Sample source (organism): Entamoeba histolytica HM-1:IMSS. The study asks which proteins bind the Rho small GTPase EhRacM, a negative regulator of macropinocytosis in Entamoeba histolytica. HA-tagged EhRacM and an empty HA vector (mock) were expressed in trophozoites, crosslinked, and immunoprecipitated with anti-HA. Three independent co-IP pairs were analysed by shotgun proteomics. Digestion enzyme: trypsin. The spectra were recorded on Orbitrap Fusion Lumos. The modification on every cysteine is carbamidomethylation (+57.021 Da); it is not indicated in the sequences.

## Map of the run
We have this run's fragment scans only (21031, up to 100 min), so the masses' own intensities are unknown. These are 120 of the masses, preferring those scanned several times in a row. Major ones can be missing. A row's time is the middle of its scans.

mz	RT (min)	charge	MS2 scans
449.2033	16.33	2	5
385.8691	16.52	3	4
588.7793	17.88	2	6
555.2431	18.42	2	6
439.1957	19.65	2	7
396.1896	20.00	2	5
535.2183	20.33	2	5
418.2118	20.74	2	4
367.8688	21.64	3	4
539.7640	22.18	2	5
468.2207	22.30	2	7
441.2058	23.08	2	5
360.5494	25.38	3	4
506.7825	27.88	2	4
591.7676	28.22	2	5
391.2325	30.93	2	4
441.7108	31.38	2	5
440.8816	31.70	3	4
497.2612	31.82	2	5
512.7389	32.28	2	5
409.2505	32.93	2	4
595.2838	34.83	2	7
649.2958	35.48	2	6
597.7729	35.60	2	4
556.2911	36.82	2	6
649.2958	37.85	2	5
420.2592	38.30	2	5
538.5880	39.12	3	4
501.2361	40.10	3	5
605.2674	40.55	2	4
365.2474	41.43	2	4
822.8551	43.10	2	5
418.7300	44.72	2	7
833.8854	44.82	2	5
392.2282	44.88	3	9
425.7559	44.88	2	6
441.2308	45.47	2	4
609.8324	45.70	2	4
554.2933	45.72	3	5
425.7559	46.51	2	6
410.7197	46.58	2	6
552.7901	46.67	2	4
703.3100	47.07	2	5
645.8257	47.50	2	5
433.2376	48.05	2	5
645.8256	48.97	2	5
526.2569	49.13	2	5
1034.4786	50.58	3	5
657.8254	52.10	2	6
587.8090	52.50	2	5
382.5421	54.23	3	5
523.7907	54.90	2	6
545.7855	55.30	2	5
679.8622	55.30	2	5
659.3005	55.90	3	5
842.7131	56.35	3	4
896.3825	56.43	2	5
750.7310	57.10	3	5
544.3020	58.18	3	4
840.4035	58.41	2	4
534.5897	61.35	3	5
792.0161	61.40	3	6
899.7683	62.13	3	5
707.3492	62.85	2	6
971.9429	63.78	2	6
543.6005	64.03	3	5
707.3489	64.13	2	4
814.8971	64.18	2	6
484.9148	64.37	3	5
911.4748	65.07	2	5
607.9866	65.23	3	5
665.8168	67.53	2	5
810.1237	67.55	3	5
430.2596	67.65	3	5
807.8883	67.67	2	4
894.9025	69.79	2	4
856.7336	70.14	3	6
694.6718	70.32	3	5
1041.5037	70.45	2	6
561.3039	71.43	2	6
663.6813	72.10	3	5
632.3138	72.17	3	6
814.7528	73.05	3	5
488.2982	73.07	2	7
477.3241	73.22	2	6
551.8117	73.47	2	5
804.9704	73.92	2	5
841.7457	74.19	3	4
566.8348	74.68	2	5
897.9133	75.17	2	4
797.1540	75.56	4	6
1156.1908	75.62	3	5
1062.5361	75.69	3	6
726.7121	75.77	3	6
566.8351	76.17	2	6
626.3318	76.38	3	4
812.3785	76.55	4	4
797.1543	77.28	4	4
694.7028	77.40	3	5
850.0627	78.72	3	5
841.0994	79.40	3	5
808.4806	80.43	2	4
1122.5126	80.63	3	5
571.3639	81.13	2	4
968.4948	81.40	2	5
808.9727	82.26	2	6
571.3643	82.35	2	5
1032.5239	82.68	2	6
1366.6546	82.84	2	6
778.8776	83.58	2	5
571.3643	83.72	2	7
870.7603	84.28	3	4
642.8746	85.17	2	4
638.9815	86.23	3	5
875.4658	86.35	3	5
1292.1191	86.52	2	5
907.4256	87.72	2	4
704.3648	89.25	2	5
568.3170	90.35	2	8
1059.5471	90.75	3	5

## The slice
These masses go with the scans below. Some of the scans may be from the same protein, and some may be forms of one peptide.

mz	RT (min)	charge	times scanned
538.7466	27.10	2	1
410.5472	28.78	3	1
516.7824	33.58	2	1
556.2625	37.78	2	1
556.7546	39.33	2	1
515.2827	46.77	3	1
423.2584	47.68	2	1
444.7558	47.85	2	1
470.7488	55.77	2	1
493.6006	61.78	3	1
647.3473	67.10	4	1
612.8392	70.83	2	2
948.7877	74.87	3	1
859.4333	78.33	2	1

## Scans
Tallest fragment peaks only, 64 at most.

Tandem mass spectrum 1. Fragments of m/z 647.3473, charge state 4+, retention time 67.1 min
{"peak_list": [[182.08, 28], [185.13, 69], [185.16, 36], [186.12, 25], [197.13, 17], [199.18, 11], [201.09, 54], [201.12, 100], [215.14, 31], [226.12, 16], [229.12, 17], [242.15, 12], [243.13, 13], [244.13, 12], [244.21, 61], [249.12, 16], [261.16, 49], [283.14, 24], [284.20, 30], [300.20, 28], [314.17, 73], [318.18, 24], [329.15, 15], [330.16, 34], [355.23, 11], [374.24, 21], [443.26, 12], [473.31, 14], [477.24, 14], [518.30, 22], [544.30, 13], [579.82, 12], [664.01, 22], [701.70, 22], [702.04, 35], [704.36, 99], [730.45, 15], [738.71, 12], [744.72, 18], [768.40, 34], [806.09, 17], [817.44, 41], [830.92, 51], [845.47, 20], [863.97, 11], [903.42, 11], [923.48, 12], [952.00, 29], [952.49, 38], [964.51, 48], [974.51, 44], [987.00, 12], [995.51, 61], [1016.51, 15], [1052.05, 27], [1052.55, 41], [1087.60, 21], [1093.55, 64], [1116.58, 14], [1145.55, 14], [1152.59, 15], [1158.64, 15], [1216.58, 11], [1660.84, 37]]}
Proposed sequence: AVIAELSGGKPFEEAIEDKEVLNK
Confidence: 99%
Peaks accounted for: 261.16 y2 +NK, 374.24 y3 +L, 473.31 y4 +V, 730.45 y6 +KE, 845.47 y7 +D, 974.51 y8 +E, 1087.60 y9 +I, 544.30 y9^2, 1158.64 y10 +A, 579.82 y10^2, 1660.84 y14, 830.92 y14^2, 923.48 y16^2 +GK, 952.00 y17^2 +G, 995.51 y18^2 +S, 664.01 y18^3, 1052.05 y19^2 +L, 701.70 y19^3, 1116.58 y20^2 +E, 744.72 y20^3, 768.40 y21^3 +A, 806.09 y22^3 +I, 284.20 b3 +AVI, 355.23 b4 +A, 244.13 y2-NH3, 987.00 y18-NH3^2, 314.17 IAE internal, 330.16 ELS internal, 702.04 y19^3 13C, 952.49 y17^2 13C, 1052.55 y19^2 13C

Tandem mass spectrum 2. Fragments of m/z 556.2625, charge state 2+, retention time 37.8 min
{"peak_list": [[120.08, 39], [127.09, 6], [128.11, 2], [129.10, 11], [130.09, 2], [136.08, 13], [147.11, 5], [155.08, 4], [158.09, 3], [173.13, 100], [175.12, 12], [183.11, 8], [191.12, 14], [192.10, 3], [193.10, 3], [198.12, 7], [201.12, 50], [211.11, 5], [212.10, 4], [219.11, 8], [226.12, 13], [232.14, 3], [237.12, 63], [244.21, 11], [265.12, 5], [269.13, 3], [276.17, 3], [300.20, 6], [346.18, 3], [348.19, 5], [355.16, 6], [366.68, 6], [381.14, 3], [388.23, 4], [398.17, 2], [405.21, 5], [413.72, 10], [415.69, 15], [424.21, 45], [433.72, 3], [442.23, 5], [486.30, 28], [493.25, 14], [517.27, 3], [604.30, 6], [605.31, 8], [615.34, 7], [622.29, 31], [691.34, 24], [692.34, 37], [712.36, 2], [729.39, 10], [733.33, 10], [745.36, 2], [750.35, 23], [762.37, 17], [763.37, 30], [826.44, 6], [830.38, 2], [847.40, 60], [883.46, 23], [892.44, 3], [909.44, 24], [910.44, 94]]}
Proposed sequence: TYPQEFNGR
Confidence: 99%
Peaks accounted for: 175.12 y1 +R, 232.14 y2 +G, 346.18 y3 +N, 493.25 y4 +F, 622.29 y5 +E, 750.35 y6 +Q, 847.40 y7 +P, 424.21 y7^2, 265.12 b2 +TY, 158.09 y1-NH3, 733.33 y6-NH3, 366.68 y6-H2O^2, 830.38 y7-NH3, 415.69 y7-NH3^2, 237.12 a2, 355.16 PQE internal, 120.08 imm F, 136.08 imm Y
Probable co-eluting peptide: TVFASSENVR (2+), giving 201.12 b2, 348.19 b3, 388.23 y3, 517.27 y4, 604.30 y5, 691.34 y6, 762.37 y7, 909.44 y8

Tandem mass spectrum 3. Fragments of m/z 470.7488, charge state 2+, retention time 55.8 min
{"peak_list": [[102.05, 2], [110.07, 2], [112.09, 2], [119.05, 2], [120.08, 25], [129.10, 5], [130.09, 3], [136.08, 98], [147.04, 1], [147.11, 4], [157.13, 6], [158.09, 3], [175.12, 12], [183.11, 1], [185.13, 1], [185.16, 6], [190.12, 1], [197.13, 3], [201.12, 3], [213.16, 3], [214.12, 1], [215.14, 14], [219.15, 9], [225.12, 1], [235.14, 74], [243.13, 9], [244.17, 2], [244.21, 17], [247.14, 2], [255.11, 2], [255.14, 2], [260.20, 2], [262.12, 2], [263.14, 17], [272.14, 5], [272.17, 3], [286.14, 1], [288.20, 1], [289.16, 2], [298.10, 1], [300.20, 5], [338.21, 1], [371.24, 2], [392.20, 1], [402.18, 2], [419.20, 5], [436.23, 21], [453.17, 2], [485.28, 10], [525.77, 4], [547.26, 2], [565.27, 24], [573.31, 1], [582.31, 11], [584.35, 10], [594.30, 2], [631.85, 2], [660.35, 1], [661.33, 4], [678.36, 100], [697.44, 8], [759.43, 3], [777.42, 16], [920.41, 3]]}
Proposed sequence: YVLEFNR
Confidence: 99%
Peaks accounted for: 175.12 y1 +R, 289.16 y2 +N, 436.23 y3 +F, 565.27 y4 +E, 678.36 y5 +L, 777.42 y6 +V, 263.14 b2 +YV, 158.09 y1-NH3, 272.14 y2-NH3, 419.20 y3-NH3, 547.26 y4-H2O, 660.35 y5-H2O, 661.33 y5-NH3, 235.14 a2, 185.16 VL-CO internal, 213.16 VL internal, 215.14 LE-CO internal, 225.12 LE-H2O internal, 243.13 LE internal, 262.12 FN internal, 102.05 imm E, 112.09 imm R-NH3, 120.08 imm F, 136.08 imm Y

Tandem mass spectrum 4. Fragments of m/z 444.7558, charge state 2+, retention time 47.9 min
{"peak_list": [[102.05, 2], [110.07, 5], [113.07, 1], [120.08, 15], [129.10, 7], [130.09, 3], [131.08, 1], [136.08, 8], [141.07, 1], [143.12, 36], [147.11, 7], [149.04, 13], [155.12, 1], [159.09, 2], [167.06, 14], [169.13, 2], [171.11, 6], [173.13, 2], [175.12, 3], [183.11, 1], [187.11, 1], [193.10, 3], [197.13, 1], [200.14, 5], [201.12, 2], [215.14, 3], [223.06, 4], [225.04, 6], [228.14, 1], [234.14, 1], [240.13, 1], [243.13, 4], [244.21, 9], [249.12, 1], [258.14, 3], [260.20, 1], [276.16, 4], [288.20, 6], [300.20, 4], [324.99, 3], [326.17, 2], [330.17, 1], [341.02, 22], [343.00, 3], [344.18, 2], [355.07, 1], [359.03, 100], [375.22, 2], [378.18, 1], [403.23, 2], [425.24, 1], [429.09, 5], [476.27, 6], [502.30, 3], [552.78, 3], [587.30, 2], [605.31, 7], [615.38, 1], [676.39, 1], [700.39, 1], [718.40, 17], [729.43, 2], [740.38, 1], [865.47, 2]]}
Proposed sequence: GILETVEK
Confidence: 99%
Peaks accounted for: 147.11 y1 +K, 276.16 y2 +E, 375.22 y3 +V, 476.27 y4 +T, 605.31 y5 +E, 718.40 y6 +L, 171.11 b2 +GI, 129.10 y1-H2O, 130.09 y1-NH3, 258.14 y2-H2O, 587.30 y5-H2O, 700.39 y6-H2O, 143.12 a2, 326.17 LET-H2O internal, 330.17 ETV internal, 344.18 LET internal, 102.05 imm E

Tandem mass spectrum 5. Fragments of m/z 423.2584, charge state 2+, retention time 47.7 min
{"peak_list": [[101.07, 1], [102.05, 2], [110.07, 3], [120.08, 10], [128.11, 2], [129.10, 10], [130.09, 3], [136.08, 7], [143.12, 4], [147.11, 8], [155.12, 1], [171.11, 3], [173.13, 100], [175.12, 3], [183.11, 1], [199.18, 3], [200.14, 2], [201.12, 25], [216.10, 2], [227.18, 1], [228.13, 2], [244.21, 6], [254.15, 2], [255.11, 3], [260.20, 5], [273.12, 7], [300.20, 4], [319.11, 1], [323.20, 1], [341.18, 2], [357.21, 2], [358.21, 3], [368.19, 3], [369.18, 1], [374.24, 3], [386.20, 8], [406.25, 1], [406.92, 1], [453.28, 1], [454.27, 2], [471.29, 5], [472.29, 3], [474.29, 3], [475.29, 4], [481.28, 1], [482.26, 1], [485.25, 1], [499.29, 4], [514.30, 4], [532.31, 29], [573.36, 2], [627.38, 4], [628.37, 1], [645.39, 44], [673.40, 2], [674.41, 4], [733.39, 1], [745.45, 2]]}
Proposed sequence: SLLGTNIK
Confidence: 99%
Peaks accounted for: 147.11 y1 +K, 260.20 y2 +I, 374.24 y3 +N, 475.29 y4 +T, 532.31 y5 +G, 645.39 y6 +L, 323.20 y6^2, 201.12 b2 +SL, 129.10 y1-H2O, 130.09 y1-NH3, 357.21 y3-NH3, 514.30 y5-H2O, 627.38 y6-H2O, 628.37 y6-NH3, 183.11 b2-H2O, 454.27 b5-H2O, 173.13 a2, 143.12 LG-CO internal, 171.11 LG internal, 199.18 LL-CO internal, 200.14 NI-CO internal, 216.10 TN internal, 227.18 LL internal, 228.13 NI internal, 255.11 GTN-H2O internal, 273.12 GTN internal, 386.20 LGTN internal

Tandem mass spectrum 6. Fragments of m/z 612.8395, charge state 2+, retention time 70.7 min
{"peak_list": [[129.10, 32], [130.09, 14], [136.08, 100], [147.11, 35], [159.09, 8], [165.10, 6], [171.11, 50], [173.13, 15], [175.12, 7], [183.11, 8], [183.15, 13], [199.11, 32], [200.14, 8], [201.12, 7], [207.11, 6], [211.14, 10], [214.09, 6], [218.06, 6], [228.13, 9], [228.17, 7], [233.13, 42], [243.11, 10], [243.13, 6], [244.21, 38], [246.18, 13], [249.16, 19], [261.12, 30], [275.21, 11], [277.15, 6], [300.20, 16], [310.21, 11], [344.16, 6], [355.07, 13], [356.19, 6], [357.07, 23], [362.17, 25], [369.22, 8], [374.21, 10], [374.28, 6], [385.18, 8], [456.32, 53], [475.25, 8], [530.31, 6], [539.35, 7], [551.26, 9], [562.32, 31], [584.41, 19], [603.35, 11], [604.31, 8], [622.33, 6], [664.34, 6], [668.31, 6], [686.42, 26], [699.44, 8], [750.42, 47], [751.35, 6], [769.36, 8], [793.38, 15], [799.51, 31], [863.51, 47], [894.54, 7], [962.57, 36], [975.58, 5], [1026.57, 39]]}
Proposed sequence: TPYLFM(ox)PLVK
Confidence: 99%
Peaks accounted for: 147.11 y1 +K, 246.18 y2 +V, 456.32 y4 +PL, 603.35 y5 +M(ox), 750.42 y6 +F, 863.51 y7 +L, 1026.57 y8 +Y, 562.32 y9^2 +P, 199.11 b2 +TP, 362.17 b3 +Y, 475.25 b4 +L, 622.33 b5 +F, 769.36 b6 +M(ox), 129.10 y1-H2O, 130.09 y1-NH3, 228.17 y2-H2O, 539.35 y5-CH4SO, 686.42 y6-CH4SO, 799.51 y7-CH4SO, 962.57 y8-CH4SO, 530.31 y9-CH4SO^2, 344.16 b3-H2O, 604.31 b5-H2O, 751.35 b6-H2O, 171.11 a2, 183.15 PL-CO internal, 211.14 PL internal, 233.13 PY-CO internal, 249.16 YL-CO internal, 261.12 PY internal, 277.15 YL internal, 310.21 PLV internal, 374.21 PYL internal, 668.31 PYLFM(ox) internal, 136.08 imm Y

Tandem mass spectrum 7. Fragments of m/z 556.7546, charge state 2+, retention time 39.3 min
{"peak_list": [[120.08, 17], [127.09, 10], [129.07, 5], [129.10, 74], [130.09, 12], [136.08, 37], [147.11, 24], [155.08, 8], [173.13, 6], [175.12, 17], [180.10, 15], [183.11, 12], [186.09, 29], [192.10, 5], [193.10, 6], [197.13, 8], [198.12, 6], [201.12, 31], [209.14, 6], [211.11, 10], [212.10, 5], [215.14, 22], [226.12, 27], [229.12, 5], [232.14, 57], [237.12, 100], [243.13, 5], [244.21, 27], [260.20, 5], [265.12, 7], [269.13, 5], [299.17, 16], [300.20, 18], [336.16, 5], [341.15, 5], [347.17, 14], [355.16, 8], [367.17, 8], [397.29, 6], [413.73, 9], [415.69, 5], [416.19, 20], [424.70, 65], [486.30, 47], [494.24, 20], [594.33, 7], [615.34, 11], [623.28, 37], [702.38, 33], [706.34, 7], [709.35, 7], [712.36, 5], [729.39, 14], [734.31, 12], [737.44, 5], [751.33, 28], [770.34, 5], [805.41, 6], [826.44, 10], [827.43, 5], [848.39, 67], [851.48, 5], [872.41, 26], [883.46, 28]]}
Relative to scan 2, this peptide measures about 0.98 Da heavier. Recurring here: that scan's b2, y1 and y2. Moved by the same mass: scan 2's y3 to 347.17, y4 to 494.24, y5 to 623.28, y6 to 751.33, y7 to 848.39.
Proposed sequence: TYPQEFN(deam)GR
Confidence: 99%
Peaks accounted for: 175.12 y1 +R, 232.14 y2 +G, 347.17 y3 +N(deam), 494.24 y4 +F, 623.28 y5 +E, 751.33 y6 +Q, 848.39 y7 +P, 424.70 y7^2, 265.12 b2 +TY, 734.31 y6-NH3, 367.17 y6-H2O^2, 415.69 y7-H2O^2, 416.19 y7-NH3^2, 237.12 a2, 198.12 PQ-CO internal, 226.12 PQ internal, 355.16 PQE internal, 120.08 imm F, 136.08 imm Y

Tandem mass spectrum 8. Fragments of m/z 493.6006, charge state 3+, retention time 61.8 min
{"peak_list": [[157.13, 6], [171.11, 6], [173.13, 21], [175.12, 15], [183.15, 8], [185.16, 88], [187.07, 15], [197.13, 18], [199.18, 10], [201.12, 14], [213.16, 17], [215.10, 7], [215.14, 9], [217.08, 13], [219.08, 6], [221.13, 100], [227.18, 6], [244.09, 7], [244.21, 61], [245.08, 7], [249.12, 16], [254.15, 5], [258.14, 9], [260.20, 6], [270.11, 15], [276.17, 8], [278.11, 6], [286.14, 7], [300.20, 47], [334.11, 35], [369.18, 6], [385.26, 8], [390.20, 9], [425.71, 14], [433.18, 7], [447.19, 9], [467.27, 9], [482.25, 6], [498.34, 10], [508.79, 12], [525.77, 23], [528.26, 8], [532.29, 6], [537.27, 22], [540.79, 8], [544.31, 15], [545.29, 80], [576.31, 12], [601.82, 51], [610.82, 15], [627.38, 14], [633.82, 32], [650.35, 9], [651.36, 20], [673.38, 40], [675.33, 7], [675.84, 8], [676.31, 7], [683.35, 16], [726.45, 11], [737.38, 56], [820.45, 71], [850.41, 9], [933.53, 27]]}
Proposed sequence: LVDAM(ox)IFKPLCR
Confidence: 99%
Peaks accounted for: 175.12 y1 +R, 545.29 y4 +PLC, 673.38 y5 +K, 820.45 y6 +F, 933.53 y7 +I, 467.27 y7^2, 540.79 y8^2 +M(ox), 576.31 y9^2 +A, 633.82 y10^2 +D, 683.35 y11^2 +V, 213.16 b2 +LV, 528.26 y4-NH3, 508.79 y8-CH4SO^2, 544.31 y9-CH4SO^2, 601.82 y10-CH4SO^2, 651.36 y11-CH4SO^2, 185.16 a2, 286.14 VDA internal, 334.11 DAM(ox) internal, 433.18 VDAM(ox) internal, 447.19 DAM(ox)I internal

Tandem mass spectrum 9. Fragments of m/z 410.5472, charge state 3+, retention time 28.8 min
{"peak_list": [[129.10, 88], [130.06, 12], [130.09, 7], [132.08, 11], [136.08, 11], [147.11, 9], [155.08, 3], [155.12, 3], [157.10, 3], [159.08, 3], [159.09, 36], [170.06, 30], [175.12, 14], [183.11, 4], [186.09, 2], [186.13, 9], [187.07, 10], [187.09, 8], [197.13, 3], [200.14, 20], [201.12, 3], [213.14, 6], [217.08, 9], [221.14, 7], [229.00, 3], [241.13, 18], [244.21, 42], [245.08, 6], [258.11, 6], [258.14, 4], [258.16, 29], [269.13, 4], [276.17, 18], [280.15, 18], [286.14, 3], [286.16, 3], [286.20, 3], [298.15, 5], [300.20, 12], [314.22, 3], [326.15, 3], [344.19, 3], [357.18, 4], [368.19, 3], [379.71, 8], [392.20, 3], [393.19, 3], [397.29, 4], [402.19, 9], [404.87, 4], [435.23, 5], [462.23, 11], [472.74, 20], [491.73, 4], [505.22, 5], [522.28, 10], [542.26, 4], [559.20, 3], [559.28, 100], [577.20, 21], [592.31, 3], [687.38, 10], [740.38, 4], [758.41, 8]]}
Proposed sequence: WVGEAKPGETR
Confidence: 99%
Peaks accounted for: 175.12 y1 +R, 276.17 y2 +T, 462.23 y4 +GE, 559.28 y5 +P, 280.15 y5^2, 687.38 y6 +K, 344.19 y6^2, 758.41 y7 +A, 379.71 y7^2, 472.74 y9^2 +GE, 522.28 y10^2 +V, 286.16 b2 +WV, 542.26 y5-NH3, 435.23 y8-H2O^2, 258.16 a2, 404.87 p-NH3^3, 129.10 VG-CO internal, 155.08 PG internal, 157.10 VG internal, 159.08 GE-CO internal, 187.07 GE internal, 200.14 AK internal, 258.11 GEA internal, 286.14 VGE internal, 357.18 VGEA internal, 159.09 imm W

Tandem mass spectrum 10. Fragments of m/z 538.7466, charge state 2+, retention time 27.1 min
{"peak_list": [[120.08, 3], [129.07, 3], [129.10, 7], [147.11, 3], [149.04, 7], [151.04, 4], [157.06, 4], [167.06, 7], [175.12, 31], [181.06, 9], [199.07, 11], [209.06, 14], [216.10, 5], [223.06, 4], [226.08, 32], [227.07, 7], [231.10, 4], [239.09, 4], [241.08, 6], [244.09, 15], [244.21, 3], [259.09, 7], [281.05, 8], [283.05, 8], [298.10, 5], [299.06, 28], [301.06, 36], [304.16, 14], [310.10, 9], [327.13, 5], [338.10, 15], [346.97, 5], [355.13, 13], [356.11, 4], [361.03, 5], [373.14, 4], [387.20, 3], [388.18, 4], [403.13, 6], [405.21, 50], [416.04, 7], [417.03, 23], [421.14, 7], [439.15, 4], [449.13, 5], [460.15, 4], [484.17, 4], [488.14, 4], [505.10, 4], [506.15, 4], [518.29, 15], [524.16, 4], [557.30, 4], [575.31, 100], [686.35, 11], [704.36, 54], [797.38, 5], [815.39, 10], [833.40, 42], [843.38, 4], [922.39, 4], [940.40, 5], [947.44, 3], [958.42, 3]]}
Proposed sequence: ENEEGLTER
Confidence: 99%
Peaks accounted for: 175.12 y1 +R, 304.16 y2 +E, 405.21 y3 +T, 518.29 y4 +L, 575.31 y5 +G, 704.36 y6 +E, 833.40 y7 +E, 947.44 y8 +N, 244.09 b2 +EN, 373.14 b3 +E, 387.20 y3-H2O, 388.18 y3-NH3, 557.30 y5-H2O, 686.35 y6-H2O, 815.39 y7-H2O, 226.08 b2-H2O, 227.07 b2-NH3, 355.13 b3-H2O, 356.11 b3-NH3, 484.17 b4-H2O, 216.10 a2, 231.10 TE internal, 241.08 EE-H2O internal, 259.09 EE internal

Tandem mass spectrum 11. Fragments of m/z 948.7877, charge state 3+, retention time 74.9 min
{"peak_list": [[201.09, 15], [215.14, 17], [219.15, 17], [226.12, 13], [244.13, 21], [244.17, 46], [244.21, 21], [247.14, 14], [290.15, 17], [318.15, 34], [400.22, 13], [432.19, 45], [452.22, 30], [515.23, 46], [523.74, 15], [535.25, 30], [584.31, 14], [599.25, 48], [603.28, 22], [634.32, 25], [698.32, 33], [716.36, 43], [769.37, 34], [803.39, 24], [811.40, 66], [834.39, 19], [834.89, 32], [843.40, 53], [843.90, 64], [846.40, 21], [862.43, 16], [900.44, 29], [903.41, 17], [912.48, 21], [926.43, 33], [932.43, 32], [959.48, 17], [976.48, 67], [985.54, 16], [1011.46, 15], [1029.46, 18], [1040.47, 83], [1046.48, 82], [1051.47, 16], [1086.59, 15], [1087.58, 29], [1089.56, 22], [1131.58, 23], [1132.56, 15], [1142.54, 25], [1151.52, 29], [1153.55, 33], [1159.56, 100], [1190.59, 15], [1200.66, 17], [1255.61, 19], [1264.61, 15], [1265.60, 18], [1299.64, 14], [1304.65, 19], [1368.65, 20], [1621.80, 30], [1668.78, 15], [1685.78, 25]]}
Proposed sequence: AEDKPIDYNIPGYNTINDLVM(ox)GM(ox)TK
Confidence: 99%
Peaks accounted for: 452.22 y4, 599.25 y5 +M(ox), 698.32 y6 +V, 811.40 y7 +L, 926.43 y8 +D, 1040.47 y9 +N, 1153.55 y10 +I, 1368.65 y12 +NT, 1685.78 y15 +PGY, 843.40 y15^2, 201.09 b2 +AE, 769.37 b7, 932.43 b8 +Y, 1046.48 b9 +N, 523.74 b9^2, 1159.56 b10 +I, 846.40 b15^2, 535.25 y5-CH4SO, 634.32 y6-CH4SO, 862.43 y8-CH4SO, 976.48 y9-CH4SO, 1089.56 y10-CH4SO, 1304.65 y12-CH4SO, 1621.80 y15-CH4SO, 1668.78 y15-NH3, 834.39 y15-H2O^2, 834.89 y15-NH3^2, 1029.46 b9-NH3, 515.23 b9-NH3^2, 1142.54 b10-NH3, 215.14 TI internal, 244.13 DK internal, 318.15 PGY internal, 432.19 PGYN internal, 603.28 PIDYN internal, 716.36 PIDYNI internal, 843.90 y15^2 13C

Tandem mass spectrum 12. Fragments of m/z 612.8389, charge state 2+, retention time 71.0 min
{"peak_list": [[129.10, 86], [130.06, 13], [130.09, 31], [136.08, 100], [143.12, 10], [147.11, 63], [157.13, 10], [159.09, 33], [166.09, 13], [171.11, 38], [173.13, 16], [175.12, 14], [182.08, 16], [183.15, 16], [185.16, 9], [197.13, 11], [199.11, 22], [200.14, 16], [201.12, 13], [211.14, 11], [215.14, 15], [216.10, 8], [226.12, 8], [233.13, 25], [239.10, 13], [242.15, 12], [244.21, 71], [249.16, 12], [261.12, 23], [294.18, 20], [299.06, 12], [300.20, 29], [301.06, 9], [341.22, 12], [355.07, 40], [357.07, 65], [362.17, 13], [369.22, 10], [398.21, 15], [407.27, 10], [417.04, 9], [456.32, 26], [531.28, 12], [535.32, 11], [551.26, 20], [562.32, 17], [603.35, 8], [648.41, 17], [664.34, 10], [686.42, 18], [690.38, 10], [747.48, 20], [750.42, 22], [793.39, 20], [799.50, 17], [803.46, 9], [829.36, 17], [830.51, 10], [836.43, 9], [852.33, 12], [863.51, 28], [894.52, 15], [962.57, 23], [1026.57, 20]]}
The same precursor as scan 6 and at about the same time. The peaks in common include that scan's b3, y1, y4, y5, y6, y7, y8 and y9^2.
Proposed sequence: TPYLFM(ox)PLVK
Confidence: 99%
Peaks accounted for: 147.11 y1 +K, 456.32 y4 +PLV, 603.35 y5 +M(ox), 750.42 y6 +F, 863.51 y7 +L, 1026.57 y8 +Y, 562.32 y9^2 +P, 199.11 b2 +TP, 362.17 b3 +Y, 129.10 y1-H2O, 130.09 y1-NH3, 686.42 y6-CH4SO, 799.50 y7-CH4SO, 962.57 y8-CH4SO, 171.11 a2, 136.08 imm Y

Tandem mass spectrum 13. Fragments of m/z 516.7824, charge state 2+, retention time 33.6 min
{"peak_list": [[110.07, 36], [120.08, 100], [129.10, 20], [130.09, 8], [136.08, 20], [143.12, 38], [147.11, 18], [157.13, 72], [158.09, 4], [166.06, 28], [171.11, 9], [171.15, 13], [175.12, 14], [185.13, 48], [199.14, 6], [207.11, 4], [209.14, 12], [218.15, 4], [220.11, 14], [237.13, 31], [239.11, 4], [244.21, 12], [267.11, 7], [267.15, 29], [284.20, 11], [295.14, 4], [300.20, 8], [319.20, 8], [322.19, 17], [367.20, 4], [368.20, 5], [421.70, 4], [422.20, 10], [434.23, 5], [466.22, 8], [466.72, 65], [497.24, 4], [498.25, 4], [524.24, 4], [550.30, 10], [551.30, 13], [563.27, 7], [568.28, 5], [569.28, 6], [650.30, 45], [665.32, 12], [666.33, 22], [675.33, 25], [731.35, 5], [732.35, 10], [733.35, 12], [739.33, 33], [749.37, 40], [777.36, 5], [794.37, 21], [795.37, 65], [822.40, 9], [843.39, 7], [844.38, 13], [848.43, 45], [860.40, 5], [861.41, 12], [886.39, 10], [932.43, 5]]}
Proposed sequence: AIVVSEDTAK
Confidence: 99%
Peaks accounted for: 147.11 y1 +K, 218.15 y2 +A, 319.20 y3 +T, 434.23 y4 +D, 563.27 y5 +E, 650.30 y6 +S, 749.37 y7 +V, 848.43 y8 +V, 185.13 b2 +AI, 284.20 b3 +V, 129.10 y1-H2O, 130.09 y1-NH3, 732.35 y7-NH3, 157.13 a2

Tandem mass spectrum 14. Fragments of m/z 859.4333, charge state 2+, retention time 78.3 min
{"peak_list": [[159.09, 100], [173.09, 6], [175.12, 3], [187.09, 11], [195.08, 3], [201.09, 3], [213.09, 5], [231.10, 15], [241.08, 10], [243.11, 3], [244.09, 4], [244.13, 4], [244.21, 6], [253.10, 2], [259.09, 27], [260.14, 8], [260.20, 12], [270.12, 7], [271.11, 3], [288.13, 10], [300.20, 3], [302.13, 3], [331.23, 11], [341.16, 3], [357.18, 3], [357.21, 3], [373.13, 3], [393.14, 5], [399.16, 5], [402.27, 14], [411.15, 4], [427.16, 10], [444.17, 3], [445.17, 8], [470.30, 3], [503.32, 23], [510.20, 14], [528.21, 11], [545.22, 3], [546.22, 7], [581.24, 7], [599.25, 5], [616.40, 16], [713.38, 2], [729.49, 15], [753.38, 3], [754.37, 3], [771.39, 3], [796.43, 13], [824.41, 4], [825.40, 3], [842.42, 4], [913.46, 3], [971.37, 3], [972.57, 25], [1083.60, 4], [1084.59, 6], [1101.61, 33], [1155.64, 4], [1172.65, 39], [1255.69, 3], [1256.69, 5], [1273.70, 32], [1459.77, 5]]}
Proposed sequence: EEWTAENELLTAALK
Confidence: 99%
Peaks accounted for: 260.20 y2 +LK, 331.23 y3 +A, 402.27 y4 +A, 503.32 y5 +T, 616.40 y6 +L, 729.49 y7 +L, 972.57 y9 +NE, 1101.61 y10 +E, 1172.65 y11 +A, 1273.70 y12 +T, 1459.77 y13 +W, 259.09 b2 +EE, 445.17 b3 +W, 546.22 b4 +T, 1083.60 y10-H2O, 1084.59 y10-NH3, 1255.69 y12-H2O, 241.08 b2-H2O, 427.16 b3-H2O, 528.21 b4-H2O, 599.25 b5-H2O, 971.37 b8-H2O, 231.10 a2, 173.09 TA internal, 201.09 AE internal, 244.09 EN internal, 244.13 TAA internal, 260.14 WT-CO internal, 270.12 WT-H2O internal, 288.13 WT internal, 302.13 TAE internal, 357.18 NEL internal, 357.21 LTAA internal, 373.13 ENE internal, 444.17 AENE internal, 159.09 imm W, 1256.69 y12-H2O 13C

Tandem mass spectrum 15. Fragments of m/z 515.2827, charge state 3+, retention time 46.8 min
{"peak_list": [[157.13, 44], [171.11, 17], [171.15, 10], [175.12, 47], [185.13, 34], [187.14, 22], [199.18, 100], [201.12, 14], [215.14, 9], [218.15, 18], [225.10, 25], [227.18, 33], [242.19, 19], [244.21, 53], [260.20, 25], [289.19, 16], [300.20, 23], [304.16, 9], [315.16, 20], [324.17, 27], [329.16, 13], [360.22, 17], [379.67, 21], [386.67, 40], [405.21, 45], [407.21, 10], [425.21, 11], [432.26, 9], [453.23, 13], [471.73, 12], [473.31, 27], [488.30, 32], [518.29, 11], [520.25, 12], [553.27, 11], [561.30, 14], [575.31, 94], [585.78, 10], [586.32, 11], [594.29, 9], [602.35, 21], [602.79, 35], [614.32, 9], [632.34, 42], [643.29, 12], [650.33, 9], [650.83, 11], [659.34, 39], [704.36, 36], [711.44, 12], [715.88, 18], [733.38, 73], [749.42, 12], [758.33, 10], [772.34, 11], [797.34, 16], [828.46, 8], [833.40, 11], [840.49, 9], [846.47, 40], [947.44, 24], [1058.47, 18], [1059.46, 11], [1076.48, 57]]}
Compared with scan 10, this peptide measures about 467.35 Da heavier. The peaks in common include scan 10's y1, y2, y3, y4, y5, y6, y7 and y8. Shifted by that mass: scan 10's b2 to 711.44 (b6 here), b3 to 840.49 (b7 here).
Proposed sequence: LLLKENEEGLTER
Confidence: 99%
Peaks accounted for: 175.12 y1 +R, 304.16 y2 +E, 405.21 y3 +T, 518.29 y4 +L, 575.31 y5 +G, 704.36 y6 +E, 833.40 y7 +E, 947.44 y8 +N, 1076.48 y9 +E, 602.79 y10^2 +K, 659.34 y11^2 +L, 715.88 y12^2 +L, 227.18 b2 +LL, 711.44 b6, 840.49 b7 +E, 1058.47 y9-H2O, 1059.46 y9-NH3, 650.33 y11-H2O^2, 650.83 y11-NH3^2, 199.18 a2, 171.11 GL internal, 187.14 LT-CO internal, 215.14 LT internal, 242.19 LK internal
Probable co-eluting peptide: SHVTQEDFELAAAK (3+), giving 218.15 y2, 225.10 b2, 289.19 y3, 324.17 b3, 360.22 y4, 425.21 b4, 473.31 y5, 553.27 b5, 602.35 y6, 749.42 y7, 797.34 b7

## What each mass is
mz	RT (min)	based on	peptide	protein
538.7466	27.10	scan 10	ENEEGLTER	Long-chain-fatty-acid--CoA ligase, putative (C4M8T2)
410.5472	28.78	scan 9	WVGEAKPGETR	Long-chain-fatty-acid--CoA ligase, putative (C4M8T2)
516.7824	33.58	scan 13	AIVVSEDTAK	Long-chain-fatty-acid--CoA ligase, putative (C4M8T2)
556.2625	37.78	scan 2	TYPQEFNGR	Long-chain-fatty-acid--CoA ligase, putative (C4M8T2)
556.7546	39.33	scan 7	TYPQEFN(deam)GR	Long-chain-fatty-acid--CoA ligase, putative (C4M8T2)
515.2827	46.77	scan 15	LLLKENEEGLTER	Long-chain-fatty-acid--CoA ligase, putative (C4M8T2)
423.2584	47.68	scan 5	SLLGTNIK	Long-chain-fatty-acid--CoA ligase, putative (C4M8T2)
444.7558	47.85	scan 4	GILETVEK	Long-chain-fatty-acid--CoA ligase, putative (C4M8T2)
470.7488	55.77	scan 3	YVLEFNR	Long-chain-fatty-acid--CoA ligase, putative (C4M8T2)
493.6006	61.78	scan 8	LVDAM(ox)IFKPLCR	Long-chain-fatty-acid--CoA ligase, putative (C4M8T2)
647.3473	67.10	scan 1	AVIAELSGGKPFEEAIEDKEVLNK	Long-chain-fatty-acid--CoA ligase, putative (C4M8T2)
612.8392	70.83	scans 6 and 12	TPYLFM(ox)PLVK	Long-chain-fatty-acid--CoA ligase, putative (C4M8T2)
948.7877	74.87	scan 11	AEDKPIDYNIPGYNTINDLVM(ox)GM(ox)TK	Long-chain-fatty-acid--CoA ligase, putative (C4M8T2)
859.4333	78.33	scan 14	EEWTAENELLTAALK	Long-chain-fatty-acid--CoA ligase, putative (C4M8T2)

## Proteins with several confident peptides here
- Scans 1, 2, 3, 4, 5, 6, 7, 8, 9, 10, 11, 12, 13, 14 and 15: 13 peptides of Long-chain-fatty-acid--CoA ligase, putative (EHI_147010, C4M8T2). These scans cover residues 24-43, 50-74, 193-202, 280-286, 355-362, 389-418, 598-621, 624-636 and 647-661 of its 682 residues.